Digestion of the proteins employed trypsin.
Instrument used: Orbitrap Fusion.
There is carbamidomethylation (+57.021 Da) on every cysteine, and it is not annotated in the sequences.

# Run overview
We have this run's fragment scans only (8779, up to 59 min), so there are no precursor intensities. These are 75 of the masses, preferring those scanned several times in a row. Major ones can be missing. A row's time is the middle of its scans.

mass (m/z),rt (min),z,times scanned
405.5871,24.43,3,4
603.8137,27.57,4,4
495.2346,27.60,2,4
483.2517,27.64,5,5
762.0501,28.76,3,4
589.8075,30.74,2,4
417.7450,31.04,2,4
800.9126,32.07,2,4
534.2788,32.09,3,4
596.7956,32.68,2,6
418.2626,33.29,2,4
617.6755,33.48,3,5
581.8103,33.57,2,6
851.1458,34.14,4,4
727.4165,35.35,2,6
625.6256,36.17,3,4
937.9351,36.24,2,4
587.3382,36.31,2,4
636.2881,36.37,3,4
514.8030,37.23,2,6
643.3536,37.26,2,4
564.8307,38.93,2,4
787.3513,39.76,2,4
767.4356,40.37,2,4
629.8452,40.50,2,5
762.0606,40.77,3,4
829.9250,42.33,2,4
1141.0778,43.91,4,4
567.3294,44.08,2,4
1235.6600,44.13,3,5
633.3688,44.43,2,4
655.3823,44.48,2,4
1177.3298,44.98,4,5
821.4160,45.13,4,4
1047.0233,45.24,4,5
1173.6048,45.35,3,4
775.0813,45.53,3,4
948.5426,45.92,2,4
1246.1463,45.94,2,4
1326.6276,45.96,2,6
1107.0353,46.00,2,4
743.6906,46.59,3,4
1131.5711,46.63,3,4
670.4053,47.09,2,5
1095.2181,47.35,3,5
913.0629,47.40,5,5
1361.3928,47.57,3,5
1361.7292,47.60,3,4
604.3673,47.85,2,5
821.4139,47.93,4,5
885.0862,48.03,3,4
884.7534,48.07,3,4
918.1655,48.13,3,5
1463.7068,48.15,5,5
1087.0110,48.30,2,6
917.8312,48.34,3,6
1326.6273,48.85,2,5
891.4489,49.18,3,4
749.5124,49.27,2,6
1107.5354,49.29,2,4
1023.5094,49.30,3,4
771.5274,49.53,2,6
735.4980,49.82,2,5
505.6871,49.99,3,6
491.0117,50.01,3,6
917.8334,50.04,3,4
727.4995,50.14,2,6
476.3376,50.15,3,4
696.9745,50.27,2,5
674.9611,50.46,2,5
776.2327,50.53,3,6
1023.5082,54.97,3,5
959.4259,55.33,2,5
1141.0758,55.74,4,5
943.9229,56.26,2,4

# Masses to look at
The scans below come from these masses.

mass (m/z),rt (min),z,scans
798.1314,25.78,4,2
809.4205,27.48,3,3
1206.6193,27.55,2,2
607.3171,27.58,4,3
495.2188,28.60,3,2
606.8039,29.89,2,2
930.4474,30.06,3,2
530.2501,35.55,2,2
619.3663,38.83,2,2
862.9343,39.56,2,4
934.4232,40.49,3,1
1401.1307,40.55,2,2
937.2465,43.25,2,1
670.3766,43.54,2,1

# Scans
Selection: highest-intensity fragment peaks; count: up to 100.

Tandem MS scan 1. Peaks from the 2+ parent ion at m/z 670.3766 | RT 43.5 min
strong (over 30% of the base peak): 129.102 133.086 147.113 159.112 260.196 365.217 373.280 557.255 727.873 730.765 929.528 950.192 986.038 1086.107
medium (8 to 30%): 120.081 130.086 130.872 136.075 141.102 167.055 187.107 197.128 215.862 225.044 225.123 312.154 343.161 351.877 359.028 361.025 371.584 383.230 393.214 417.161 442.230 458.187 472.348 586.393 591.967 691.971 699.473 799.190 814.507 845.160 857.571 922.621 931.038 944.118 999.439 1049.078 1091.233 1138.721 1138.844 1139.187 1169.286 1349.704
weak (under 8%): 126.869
Peak labels: y1 +K at 147.113; y2 +I at 260.196; y3 +L at 373.280; y4 +V at 472.348; y5 +N at 586.393; y6 +L at 699.473; y7 +D at 814.507; y8 +D at 929.528; b2 +(pyro)-QL at 225.123; b3 +S at 312.154; y1-18 at 129.102; y1-17 at 130.086; b4-18 at 393.214; a2 at 197.128; int. DLN at 343.161; int. SVDD at 417.161; int. DLNV at 442.230; int. DDLN at 458.187
Peptide matches:
- (pyro)-QLSVDDLNVLIK, secure, 99%

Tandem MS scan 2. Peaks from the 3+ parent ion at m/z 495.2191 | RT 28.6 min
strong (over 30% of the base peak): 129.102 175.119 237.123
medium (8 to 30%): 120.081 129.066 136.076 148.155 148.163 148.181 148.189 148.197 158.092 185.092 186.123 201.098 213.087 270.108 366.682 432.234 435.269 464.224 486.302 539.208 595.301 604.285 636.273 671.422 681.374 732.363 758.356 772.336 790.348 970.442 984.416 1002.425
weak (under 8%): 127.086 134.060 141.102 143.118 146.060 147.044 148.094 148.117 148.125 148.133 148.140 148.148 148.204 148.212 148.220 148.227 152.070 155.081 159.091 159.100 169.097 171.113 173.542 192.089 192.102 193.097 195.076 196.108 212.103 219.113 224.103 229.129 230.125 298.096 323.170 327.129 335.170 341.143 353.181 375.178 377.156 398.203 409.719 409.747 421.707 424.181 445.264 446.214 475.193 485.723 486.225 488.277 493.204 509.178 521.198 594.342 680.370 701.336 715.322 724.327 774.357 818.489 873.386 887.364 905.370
Peak labels: -
Peptide matches: not identified

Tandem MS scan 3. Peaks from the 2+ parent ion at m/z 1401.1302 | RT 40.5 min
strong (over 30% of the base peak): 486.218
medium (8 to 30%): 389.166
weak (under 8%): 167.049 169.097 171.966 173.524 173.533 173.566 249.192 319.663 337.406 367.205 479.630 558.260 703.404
Peak labels: y4 at 389.166; y5 +P at 486.218; int. AP at 169.097
Peptide matches:
- VIPLAQDHEDENEEGGEVPWAPPEGS, uncertain, 60%

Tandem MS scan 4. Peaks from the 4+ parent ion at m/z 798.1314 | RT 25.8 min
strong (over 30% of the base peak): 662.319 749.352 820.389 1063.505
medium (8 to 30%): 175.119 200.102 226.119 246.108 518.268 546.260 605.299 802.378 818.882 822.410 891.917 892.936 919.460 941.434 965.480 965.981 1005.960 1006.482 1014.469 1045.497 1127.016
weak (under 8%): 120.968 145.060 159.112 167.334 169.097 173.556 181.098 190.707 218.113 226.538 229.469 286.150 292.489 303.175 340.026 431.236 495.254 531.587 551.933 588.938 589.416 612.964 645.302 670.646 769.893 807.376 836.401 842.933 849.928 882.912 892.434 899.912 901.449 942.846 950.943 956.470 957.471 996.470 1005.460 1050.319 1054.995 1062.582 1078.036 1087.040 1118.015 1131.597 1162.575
Peak labels: y1 +R at 175.119; y2 +Q at 303.175; y3 +Q at 431.236; y4 +S at 518.268; y5 +S at 605.299; y6 +G at 662.319; y7 +S at 749.352; y8 +A at 820.389; y9 +V at 919.460; y10 +S at 1006.482; y11 +G at 1063.505; y12 +V at 1162.575; b2 +SG at 145.060; b3 +T at 246.108; b11 at 1062.582; b16^2+ at 807.376; b18^2+ +QG at 899.912; b20^2+ +TQ at 1014.469; y2-17 at 286.150; y6-17 at 645.302; y8-18 at 802.378; y9-18 at 901.449; y11-18 at 1045.497; b6-18 at 495.254; b12-98 at 1131.597; b17-98^2+ at 822.410; b19-18^2+ at 941.434; b20-98^2+ at 965.480; b20-18^2+ at 1005.460; b20-17^2+ at 1005.960; b21-18^2+ at 1054.995; b23-98^2+ at 1087.040; b23-18^2+ at 1127.016; a3 at 218.113; int. PA at 169.097; b20-98^2+ iso1 at 965.981
Peptide matches:
- SGTPAVGAHRKS(ph)PTADQGTQVGSVASGSSQQR, probable, 85%
- SGTPAVGAHRKSPT(ph)ADQGTQVGSVASGSSQQR, outside chance, 5%
The doubt is over which residue is modified.

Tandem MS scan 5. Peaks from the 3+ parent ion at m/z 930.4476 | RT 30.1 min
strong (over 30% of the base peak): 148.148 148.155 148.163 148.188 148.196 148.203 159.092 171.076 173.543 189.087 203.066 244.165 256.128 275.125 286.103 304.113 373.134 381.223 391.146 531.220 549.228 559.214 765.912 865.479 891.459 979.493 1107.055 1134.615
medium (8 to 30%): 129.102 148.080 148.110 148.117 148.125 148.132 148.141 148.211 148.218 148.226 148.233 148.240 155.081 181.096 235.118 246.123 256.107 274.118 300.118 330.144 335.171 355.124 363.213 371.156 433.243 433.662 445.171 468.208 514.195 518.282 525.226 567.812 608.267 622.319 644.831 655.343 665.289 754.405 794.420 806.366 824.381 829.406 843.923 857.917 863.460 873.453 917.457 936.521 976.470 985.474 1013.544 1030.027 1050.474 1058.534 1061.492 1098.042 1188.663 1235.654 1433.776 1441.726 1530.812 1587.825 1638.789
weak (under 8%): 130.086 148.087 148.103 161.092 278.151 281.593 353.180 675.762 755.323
Peak labels: y2 +PK at 244.165; y3 +H at 381.223; y4 +H at 518.282; y5 +H at 655.343; y7 +PL at 865.479; y7^2+ at 433.243; y8 +A at 936.521; y10 +PT at 1134.615; y10^2+ at 567.812; y11 +T at 1235.654; y13 +PT at 1433.776; y14 +P at 1530.812; y14^2+ at 765.912; y15 +G at 1587.825; y15^2+ at 794.420; y17^2+ +SA at 873.453; y19^2+ +PD at 979.493; y20^2+ +T at 1030.027; y21^2+ +G at 1058.534; y22^2+ +P at 1107.055; y24^3+ +SW at 829.406; b2 +ST at 189.087; b3 +D at 304.113; b4 +S at 391.146; y1-18 at 129.102; y1-17 at 130.086; y3-18 at 363.213; y22-18^2+ at 1098.042; b2-18 at 171.076; b3-18 at 286.103; b4-18 at 373.134; b5-18 at 559.214; a2 at 161.092; int. PG at 155.081; int. DS at 203.066; int. HP at 235.118; int. SW-28 at 246.123; int. SW-18 at 256.107; int. PGT at 256.128; int. SW at 274.118; int. HH at 275.125; int. PDS at 300.118; int. PGTP at 353.180; int. GTPD at 371.156; int. PGTPD at 468.208; int. PDSAGP at 525.226; int. PLHHH at 622.319; imm W at 159.092
Peptide matches:
- STDSWPGTPDSAGPPTTPTAPLHHHPK, secure, 99%

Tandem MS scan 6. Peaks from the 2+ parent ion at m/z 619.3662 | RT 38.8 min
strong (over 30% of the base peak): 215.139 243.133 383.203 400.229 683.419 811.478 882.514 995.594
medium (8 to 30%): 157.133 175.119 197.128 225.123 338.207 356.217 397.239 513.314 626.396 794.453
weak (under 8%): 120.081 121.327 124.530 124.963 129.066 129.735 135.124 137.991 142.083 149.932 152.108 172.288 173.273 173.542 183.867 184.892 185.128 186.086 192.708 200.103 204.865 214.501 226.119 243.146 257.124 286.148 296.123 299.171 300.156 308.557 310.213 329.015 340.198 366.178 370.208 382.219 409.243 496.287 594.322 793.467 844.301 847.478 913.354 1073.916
Peak labels: y1 +R at 175.119; y3 +PQ at 400.229; y4 +L at 513.314; y5 +L at 626.396; y6 +G at 683.419; y7 +Q at 811.478; y8 +A at 882.514; y9 +L at 995.594; b2 +EL at 243.133; b3 +L at 356.217; y2-17 at 286.148; y3-18 at 382.219; y3-17 at 383.203; y4-17 at 496.287; y7-17 at 794.453; b2-18 at 225.123; b3-18 at 338.207; b4-18 at 409.243; b6-18 at 594.322; a2 at 215.139; int. LA-28 at 157.133; int. LA at 185.128; int. QG at 186.086; int. AQ at 200.103; int. PQ at 226.119; int. AQG at 257.124; int. QGL at 299.171; int. LAQG at 370.208
Peptide matches:
- ELLAQGLLPQR, secure, 99%

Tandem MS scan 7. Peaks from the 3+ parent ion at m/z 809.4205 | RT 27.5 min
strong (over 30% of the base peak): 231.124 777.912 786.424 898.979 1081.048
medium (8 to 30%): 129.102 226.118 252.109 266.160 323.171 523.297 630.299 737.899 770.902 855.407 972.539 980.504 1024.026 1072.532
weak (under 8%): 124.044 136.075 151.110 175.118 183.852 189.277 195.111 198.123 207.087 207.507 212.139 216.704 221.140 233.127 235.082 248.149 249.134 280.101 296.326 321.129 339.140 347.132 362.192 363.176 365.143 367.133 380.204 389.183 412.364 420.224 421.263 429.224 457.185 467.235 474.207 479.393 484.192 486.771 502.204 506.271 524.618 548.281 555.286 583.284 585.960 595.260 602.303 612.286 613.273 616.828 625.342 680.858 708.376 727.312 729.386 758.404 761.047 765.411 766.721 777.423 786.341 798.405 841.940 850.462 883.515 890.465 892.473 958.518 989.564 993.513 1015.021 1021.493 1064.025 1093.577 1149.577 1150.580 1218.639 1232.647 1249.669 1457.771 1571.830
Peak labels: y1 +R at 175.118; y5 at 523.297; y9 at 989.564; y11 +PY at 1249.669; y11^2+ at 625.342; y13^2+ +PQ at 737.899; y14 +P at 1571.830; y14^2+ at 786.424; y16^2+ +PQ at 898.979; y17^2+ +Y at 980.504; y18^2+ +S at 1024.026; y19^2+ +N at 1081.048; y20^2+ +H at 1149.577; y20^3+ at 766.721; b2 +KH at 266.160; b3 +N at 380.204; b4 +S at 467.235; b5 +Y at 630.299; b7 +PQ at 855.407; y5-17 at 506.271; y9-17 at 972.539; y9-17^2+ at 486.771; y11-17 at 1232.647; y11-17^2+ at 616.828; y12-17^2+ at 680.858; y13-17 at 1457.771; y13-17^2+ at 729.386; y14-17^2+ at 777.912; y15-17^2+ at 841.940; y16-17^2+ at 890.465; y18-18^2+ at 1015.021; y19-17^2+ at 1072.532; b2-18 at 248.149; b2-17 at 249.134; b3-18 at 362.192; b3-17 at 363.176; b5-18 at 612.286; b5-17 at 613.273; a5 at 602.303; int. PP at 195.111; int. PQ-28 at 198.123; int. PQ at 226.118; int. HN at 252.109; int. HNS-18 at 321.129; int. PQP at 323.171; int. HNS at 339.140; int. NSY-18 at 347.132; int. NSY at 365.143; int. YPQ at 389.183; int. PQPP at 420.224; int. HNSY at 502.204; int. PQPPQ at 548.281; int. PPQPY at 583.284; imm Y at 136.075
Peptide matches:
- KHNSYPQPPQPYPAQR(me)PPGPR, probable, 85%

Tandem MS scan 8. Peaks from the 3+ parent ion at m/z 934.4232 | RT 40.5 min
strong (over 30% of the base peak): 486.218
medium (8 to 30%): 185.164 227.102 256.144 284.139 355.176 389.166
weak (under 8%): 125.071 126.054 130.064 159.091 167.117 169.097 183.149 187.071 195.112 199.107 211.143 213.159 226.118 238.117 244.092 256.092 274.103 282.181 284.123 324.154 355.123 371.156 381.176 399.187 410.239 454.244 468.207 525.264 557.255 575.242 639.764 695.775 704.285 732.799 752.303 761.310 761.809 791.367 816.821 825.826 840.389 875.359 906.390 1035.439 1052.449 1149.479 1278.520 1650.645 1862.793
Peak labels: y4 at 389.166; y5 +P at 486.218; y6 +A at 557.255; y8 +PW at 840.389; b2 +VI at 213.159; b17 at 1862.793; y3-18 at 274.103; y4-18 at 371.156; y5-18 at 468.207; a2 at 185.164; int. PP-28 at 167.117; int. AP at 169.097; int. IP-28 at 183.149; int. EG at 187.071; int. PP at 195.112; int. PE-28 at 199.107; int. IP at 211.143; int. PE at 227.102; int. QD at 244.092; int. PW-28 at 256.144; int. PLA at 282.181; int. PEG at 284.123; int. PW at 284.139; int. PPE at 324.154; int. PWA at 355.176; int. PPEG at 381.176; int. PLAQ at 410.239; int. VPWA at 454.244; int. PLAQD at 525.264; imm W at 159.091
Peptide matches:
- VIPLAQDHEDENEEGGEVPWAPPEGS, uncertain, 60%

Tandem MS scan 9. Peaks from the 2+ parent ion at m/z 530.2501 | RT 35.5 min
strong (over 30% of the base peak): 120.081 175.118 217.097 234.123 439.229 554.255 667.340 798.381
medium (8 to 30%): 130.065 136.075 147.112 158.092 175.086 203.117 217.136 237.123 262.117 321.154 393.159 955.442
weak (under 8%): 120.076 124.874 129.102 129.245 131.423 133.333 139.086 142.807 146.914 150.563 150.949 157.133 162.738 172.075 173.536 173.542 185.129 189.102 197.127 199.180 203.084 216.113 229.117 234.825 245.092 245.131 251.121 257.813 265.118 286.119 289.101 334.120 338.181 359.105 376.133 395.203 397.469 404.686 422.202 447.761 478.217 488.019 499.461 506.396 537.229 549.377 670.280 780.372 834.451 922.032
Peak labels: y1 +R at 175.118; y2 +Y at 338.181; y3 +T at 439.229; y4 +D at 554.255; y5 +I at 667.340; y6 +M at 798.381; b2 +NF at 262.117; b3 +M at 393.159; y1-17 at 158.092; y2-17 at 321.154; y3-17 at 422.202; y4-17 at 537.229; y6-18 at 780.372; b2-17 at 245.092; b3-17 at 376.133; a2 at 234.123; int. MI-28 at 217.136; int. ID at 229.117; int. TY-28 at 237.123; int. MI at 245.131; int. TY at 265.118; imm F at 120.081; imm Y at 136.075
Peptide matches:
- NFMIDTYR, secure, 99%

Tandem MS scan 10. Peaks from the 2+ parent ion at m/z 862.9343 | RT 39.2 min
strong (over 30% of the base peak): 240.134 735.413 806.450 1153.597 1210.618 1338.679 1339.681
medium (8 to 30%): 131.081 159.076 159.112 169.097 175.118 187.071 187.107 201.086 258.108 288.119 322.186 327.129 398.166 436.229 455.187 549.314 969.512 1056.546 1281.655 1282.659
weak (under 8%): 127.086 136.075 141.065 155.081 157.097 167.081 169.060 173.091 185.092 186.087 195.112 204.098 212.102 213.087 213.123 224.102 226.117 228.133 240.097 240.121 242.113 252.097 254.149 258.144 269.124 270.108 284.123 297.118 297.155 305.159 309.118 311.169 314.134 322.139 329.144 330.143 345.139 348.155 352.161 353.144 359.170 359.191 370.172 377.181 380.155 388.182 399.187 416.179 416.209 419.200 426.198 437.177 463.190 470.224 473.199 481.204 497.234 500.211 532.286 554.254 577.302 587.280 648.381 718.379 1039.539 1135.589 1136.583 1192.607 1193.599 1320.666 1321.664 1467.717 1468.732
Peak labels: y1 +R at 175.118; y2 +F at 322.186; y3 +N at 436.229; y4 +L at 549.314; y5 +V at 648.381; y6 +S at 735.413; y7 +A at 806.450; y8 +Y at 969.512; y9 +S at 1056.546; y10 +P at 1153.597; y10^2+ at 577.302; y11 +G at 1210.618; y12 +A at 1281.655; y13 +G at 1338.679; y14 +E at 1467.717; b2 +VS at 187.107; b3 +A at 258.144; y2-17 at 305.159; y3-17 at 419.200; y4-17 at 532.286; y10-18 at 1135.589; y11-18 at 1192.607; y11-17 at 1193.599; y13-18 at 1320.666; b2-18 at 169.097; b3-18 at 240.134; b5-18 at 426.198; b6-18 at 497.234; b7-18 at 554.254; a2 at 159.112; int. GP-28 at 127.086; int. SA-28 at 131.081; int. SA-18 at 141.065; int. GP at 155.081; int. PS-28 at 157.097; int. SA at 159.076; int. PS-18 at 167.081; int. EG-18 at 169.060; int. AE-28 at 173.091; int. PS at 185.092; int. GAG at 186.087; int. EG at 187.071; int. AE at 201.086; int. GPS-18 at 224.102; int. AGP at 226.117; int. LN at 228.133; int. AEG-18 at 240.097; int. GPS at 242.113; int. AEG at 258.108; int. SAE-18 at 270.108; int. SAE at 288.119; int. SYA at 322.139; int. AEGA at 329.144; int. PSY-18 at 330.143; int. SAEG at 345.139; int. PSY at 348.155; imm Y at 136.075; y12 iso1 at 1282.659; y13-18 iso1 at 1321.664; y13 iso1 at 1339.681; y14 iso1 at 1468.732
Peptide matches:
- VSAEGAGPSYASVLNFR, secure, 99%

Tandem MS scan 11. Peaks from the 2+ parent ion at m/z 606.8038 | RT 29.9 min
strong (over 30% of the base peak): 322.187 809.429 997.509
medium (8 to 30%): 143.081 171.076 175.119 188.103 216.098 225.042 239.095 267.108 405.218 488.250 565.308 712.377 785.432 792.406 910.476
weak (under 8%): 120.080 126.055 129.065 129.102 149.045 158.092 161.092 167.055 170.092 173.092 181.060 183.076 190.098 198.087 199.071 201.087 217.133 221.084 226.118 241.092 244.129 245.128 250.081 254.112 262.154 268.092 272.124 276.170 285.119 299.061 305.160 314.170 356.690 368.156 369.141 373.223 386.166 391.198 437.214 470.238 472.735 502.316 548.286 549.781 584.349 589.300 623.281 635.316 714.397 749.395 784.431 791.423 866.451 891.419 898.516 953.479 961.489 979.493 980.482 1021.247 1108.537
Peak labels: y1 +R at 175.119; y2 +F at 322.187; y3 +D at 437.214; y4 +K at 565.308; y5 +F at 712.377; y5^2+ at 356.690; y6 +P at 809.429; y6^2+ at 405.218; y7 +T at 910.476; y8 +S at 997.509; y9^2+ +T at 549.781; b2 +NT at 216.098; b8 at 891.419; y1-17 at 158.092; y2-17 at 305.160; y4-17 at 548.286; y6-18 at 791.423; y6-17 at 792.406; y8-18 at 979.493; y8-17 at 980.482; b2-18 at 198.087; b2-17 at 199.071; b3-18 at 285.119; b4-18 at 386.166; a2 at 188.103; int. PF-28 at 217.133; int. KD at 244.129; int. PF at 245.128; int. FK at 276.170; int. PFK at 373.223; int. FKD at 391.198; int. PFKD at 488.250; int. PFKDF at 635.316; imm F at 120.080
Peptide matches:
- NTSTPFKDFR, secure, 99%

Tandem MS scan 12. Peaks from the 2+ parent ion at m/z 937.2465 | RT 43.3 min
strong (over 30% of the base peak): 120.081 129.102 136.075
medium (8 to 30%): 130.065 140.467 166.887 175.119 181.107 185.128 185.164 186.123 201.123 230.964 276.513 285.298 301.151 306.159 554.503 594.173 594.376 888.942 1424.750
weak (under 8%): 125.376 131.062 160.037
Peak labels: -
Peptide matches: no peptide assigned

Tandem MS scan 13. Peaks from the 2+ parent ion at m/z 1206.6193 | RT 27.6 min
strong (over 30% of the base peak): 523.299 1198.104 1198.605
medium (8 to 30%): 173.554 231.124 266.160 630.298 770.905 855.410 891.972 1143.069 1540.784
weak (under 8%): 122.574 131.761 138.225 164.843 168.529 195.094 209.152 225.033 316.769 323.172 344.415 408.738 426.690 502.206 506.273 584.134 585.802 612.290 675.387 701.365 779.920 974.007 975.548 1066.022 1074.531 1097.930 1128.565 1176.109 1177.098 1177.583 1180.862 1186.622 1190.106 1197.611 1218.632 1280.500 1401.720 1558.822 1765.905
Relative to scan 7, the neutral mass is about 14.02 Da lighter. The peaks in common include scan 7's b2, b5, b7 and y5. Moved by the same mass, divided by the ion's charge: that scan's y9 to 975.548, y16^2+ to 891.972.
Peak labels: y5 at 523.299; y9 at 975.548; y16^2+ at 891.972; b2 +KH at 266.160; b5 +NSY at 630.298; b7 +PQ at 855.410; b10 +PPQ at 1177.583; y5-17 at 506.273; y11-17 at 1218.632; y14-17^2+ at 770.905; y16-17 at 1765.905; b5-18 at 612.290; precursor-18^2+ at 1197.611; precursor-17^2+ at 1198.104; int. PQP at 323.172; int. HNSY at 502.206; precursor-17^2+ iso1 at 1198.605
Peptide matches:
- KHNSYPQPPQPYPAQRPPGPR, probable, 90%

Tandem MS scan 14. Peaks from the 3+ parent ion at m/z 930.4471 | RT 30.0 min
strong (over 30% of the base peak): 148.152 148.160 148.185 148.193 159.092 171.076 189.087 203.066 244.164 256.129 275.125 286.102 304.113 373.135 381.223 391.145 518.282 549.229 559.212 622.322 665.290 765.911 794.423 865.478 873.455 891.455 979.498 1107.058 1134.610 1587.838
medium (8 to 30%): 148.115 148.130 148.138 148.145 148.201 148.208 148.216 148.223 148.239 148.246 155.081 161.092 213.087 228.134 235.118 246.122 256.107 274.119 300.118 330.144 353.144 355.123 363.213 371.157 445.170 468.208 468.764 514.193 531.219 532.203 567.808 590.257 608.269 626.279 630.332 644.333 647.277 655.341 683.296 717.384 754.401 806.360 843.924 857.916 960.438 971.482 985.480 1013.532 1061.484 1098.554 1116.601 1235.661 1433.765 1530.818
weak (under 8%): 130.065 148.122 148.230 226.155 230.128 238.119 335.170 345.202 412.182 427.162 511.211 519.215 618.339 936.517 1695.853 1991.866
The same precursor as scan 5 and at about the same time. Recurring here: that scan's y13, y14, y14^2+, y15, y15^2+, y17^2+, y19^2+ and y22^2+.
Peak labels: y2 +PK at 244.164; y3 +H at 381.223; y4 +H at 518.282; y5 +H at 655.341; y7 +PL at 865.478; y8 +A at 936.517; y8^2+ at 468.764; y10 +PT at 1134.610; y10^2+ at 567.808; y11 +T at 1235.661; y11^2+ at 618.339; y13 +PT at 1433.765; y13^2+ at 717.384; y14 +P at 1530.818; y14^2+ at 765.911; y15 +G at 1587.838; y15^2+ at 794.423; y17^2+ +SA at 873.455; y19^2+ +PD at 979.498; y22^2+ +PGT at 1107.058; b2 +ST at 189.087; b3 +D at 304.113; b4 +S at 391.145; y2-18 at 226.155; y3-18 at 363.213; y10-18 at 1116.601; y22-17^2+ at 1098.554; b2-18 at 171.076; b3-18 at 286.102; b4-18 at 373.135; b5-18 at 559.212; a2 at 161.092; int. PG at 155.081; int. DS at 203.066; int. PD at 213.087; int. HP at 235.118; int. PGT-18 at 238.119; int. SW-28 at 246.122; int. SW-18 at 256.107; int. PGT at 256.129; int. SW at 274.119; int. HH at 275.125; int. PDS at 300.118; int. GTPD at 371.157; int. HHH at 412.182; int. PGTPD at 468.208; int. PLHHH at 622.322; imm W at 159.092
Peptide matches:
- STDSWPGTPDSAGPPTTPTAPLHHHPK, secure, 99%

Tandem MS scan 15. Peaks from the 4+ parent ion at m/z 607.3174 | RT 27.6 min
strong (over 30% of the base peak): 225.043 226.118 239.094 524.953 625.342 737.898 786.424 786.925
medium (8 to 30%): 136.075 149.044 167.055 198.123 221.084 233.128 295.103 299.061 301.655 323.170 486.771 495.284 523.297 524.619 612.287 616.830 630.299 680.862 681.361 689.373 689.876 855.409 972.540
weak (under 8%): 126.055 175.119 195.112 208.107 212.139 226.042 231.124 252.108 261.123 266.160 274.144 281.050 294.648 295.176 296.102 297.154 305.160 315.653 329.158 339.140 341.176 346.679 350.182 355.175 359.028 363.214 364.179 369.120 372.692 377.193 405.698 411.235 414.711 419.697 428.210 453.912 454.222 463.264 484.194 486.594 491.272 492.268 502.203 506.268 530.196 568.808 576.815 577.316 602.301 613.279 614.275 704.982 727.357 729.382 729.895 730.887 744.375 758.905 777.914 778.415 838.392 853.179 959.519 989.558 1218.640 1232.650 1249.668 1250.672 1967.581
The same neutral mass as scan 7, at another charge and at about the same time. Recurring here: that scan's b7, y1, y5, y9, y11, y11^2+, y13^2+ and y14^2+.
Peak labels: y1 +R at 175.119; y5 at 523.297; y9 at 989.558; y9^2+ at 495.284; y10^2+ +Y at 576.815; y11 +P at 1249.668; y11^2+ at 625.342; y12^2+ +Q at 689.373; y13^2+ +P at 737.898; y13^3+ at 492.268; y14^2+ +P at 786.424; y14^3+ at 524.619; b2 +KH at 266.160; b5 +NSY at 630.299; b5^2+ at 315.653; b6 +P at 727.357; b6^2+ at 364.179; b7 +Q at 855.409; b7^2+ at 428.210; y5-17 at 506.268; y9-17 at 972.540; y9-17^2+ at 486.771; y11-17 at 1232.650; y11-17^2+ at 616.830; y12-17^2+ at 680.862; y13-17^2+ at 729.382; y14-17^2+ at 777.914; b5-18 at 612.287; b6-18^2+ at 355.175; b7-17^2+ at 419.697; a5 at 602.301; int. PP at 195.112; int. PQ-28 at 198.123; int. PQ at 226.118; int. YP-28 at 233.128; int. HN at 252.108; int. YP at 261.123; int. PAQ at 297.154; int. PQP at 323.170; int. HNS at 339.140; int. HNSY at 502.203; imm Y at 136.075; y14^3+ iso1 at 524.953; y12-17^2+ iso1 at 681.361; y12^2+ iso1 at 689.876; y14^2+ iso1 at 786.925; y11 iso1 at 1250.672
Peptide matches:
- KHNSYPQPPQPYPAQR(me)PPGPR, probable, 85%

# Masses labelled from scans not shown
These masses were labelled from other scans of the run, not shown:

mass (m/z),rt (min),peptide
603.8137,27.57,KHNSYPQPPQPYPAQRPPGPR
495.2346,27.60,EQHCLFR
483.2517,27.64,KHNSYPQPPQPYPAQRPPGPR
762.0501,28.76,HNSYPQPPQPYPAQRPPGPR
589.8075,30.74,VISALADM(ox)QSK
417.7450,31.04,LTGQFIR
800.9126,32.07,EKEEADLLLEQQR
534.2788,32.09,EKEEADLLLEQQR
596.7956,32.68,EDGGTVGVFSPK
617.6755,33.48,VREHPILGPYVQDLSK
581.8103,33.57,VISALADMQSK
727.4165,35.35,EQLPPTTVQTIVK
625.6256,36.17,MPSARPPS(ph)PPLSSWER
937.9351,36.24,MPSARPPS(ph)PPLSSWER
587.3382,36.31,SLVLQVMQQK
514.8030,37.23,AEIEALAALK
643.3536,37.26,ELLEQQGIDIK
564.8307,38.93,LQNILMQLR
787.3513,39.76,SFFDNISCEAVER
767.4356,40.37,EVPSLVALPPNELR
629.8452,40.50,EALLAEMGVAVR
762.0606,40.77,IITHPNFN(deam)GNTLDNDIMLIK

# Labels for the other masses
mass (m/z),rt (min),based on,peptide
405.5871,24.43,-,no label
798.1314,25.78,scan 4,SGTPAVGAHRKS(ph)PTADQGTQVGSVASGSSQQR (site uncertain)
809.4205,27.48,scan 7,KHNSYPQPPQPYPAQR(me)PPGPR
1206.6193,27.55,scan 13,KHNSYPQPPQPYPAQRPPGPR
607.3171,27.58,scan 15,KHNSYPQPPQPYPAQR(me)PPGPR
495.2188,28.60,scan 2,no label
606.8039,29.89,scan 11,NTSTPFKDFR
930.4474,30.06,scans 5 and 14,STDSWPGTPDSAGPPTTPTAPLHHHPK
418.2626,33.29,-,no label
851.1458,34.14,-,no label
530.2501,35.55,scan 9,NFMIDTYR
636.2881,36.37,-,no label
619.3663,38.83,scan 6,ELLAQGLLPQR
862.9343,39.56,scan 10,VSAEGAGPSYASVLNFR
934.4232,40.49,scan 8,VIPLAQDHEDENEEGGEVPWAPPEGS (uncertain)
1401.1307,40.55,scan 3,VIPLAQDHEDENEEGGEVPWAPPEGS (uncertain)
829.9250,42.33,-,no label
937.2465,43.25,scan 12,no label
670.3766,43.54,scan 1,(pyro)-QLSVDDLNVLIK
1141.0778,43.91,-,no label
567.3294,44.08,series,"probably an ethoxylated polymer, one of a series with steps of C2H4O"
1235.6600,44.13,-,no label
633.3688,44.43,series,"probably an ethoxylated polymer, one of a series with steps of C2H4O"
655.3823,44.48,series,"probably an ethoxylated polymer, one of a series with steps of C2H4O"
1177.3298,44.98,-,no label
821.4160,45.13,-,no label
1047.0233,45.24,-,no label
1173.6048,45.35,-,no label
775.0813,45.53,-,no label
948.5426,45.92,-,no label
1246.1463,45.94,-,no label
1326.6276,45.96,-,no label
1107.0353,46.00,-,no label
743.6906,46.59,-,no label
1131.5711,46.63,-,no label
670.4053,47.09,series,"probably an ethoxylated polymer, one of a series with steps of C2H4O"
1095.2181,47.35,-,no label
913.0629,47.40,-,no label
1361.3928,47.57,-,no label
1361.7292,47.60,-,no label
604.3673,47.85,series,"probably an ethoxylated polymer, one of a series with steps of C2H4O"
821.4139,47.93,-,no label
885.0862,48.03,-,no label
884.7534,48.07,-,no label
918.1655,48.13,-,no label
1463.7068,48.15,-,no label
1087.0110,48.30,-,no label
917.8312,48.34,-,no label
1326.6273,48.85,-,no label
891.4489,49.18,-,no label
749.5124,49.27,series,"probably an ethoxylated polymer, one of a series with steps of C2H4O"
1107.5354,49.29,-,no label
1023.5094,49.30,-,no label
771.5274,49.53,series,"probably an ethoxylated polymer, one of a series with steps of C2H4O"
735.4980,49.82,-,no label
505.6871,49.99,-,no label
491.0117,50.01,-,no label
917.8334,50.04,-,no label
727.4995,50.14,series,"probably an ethoxylated polymer, one of a series with steps of C2H4O"
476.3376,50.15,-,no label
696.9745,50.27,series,"probably an ethoxylated polymer, one of a series with steps of C2H4O"
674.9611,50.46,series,"probably an ethoxylated polymer, one of a series with steps of C2H4O"
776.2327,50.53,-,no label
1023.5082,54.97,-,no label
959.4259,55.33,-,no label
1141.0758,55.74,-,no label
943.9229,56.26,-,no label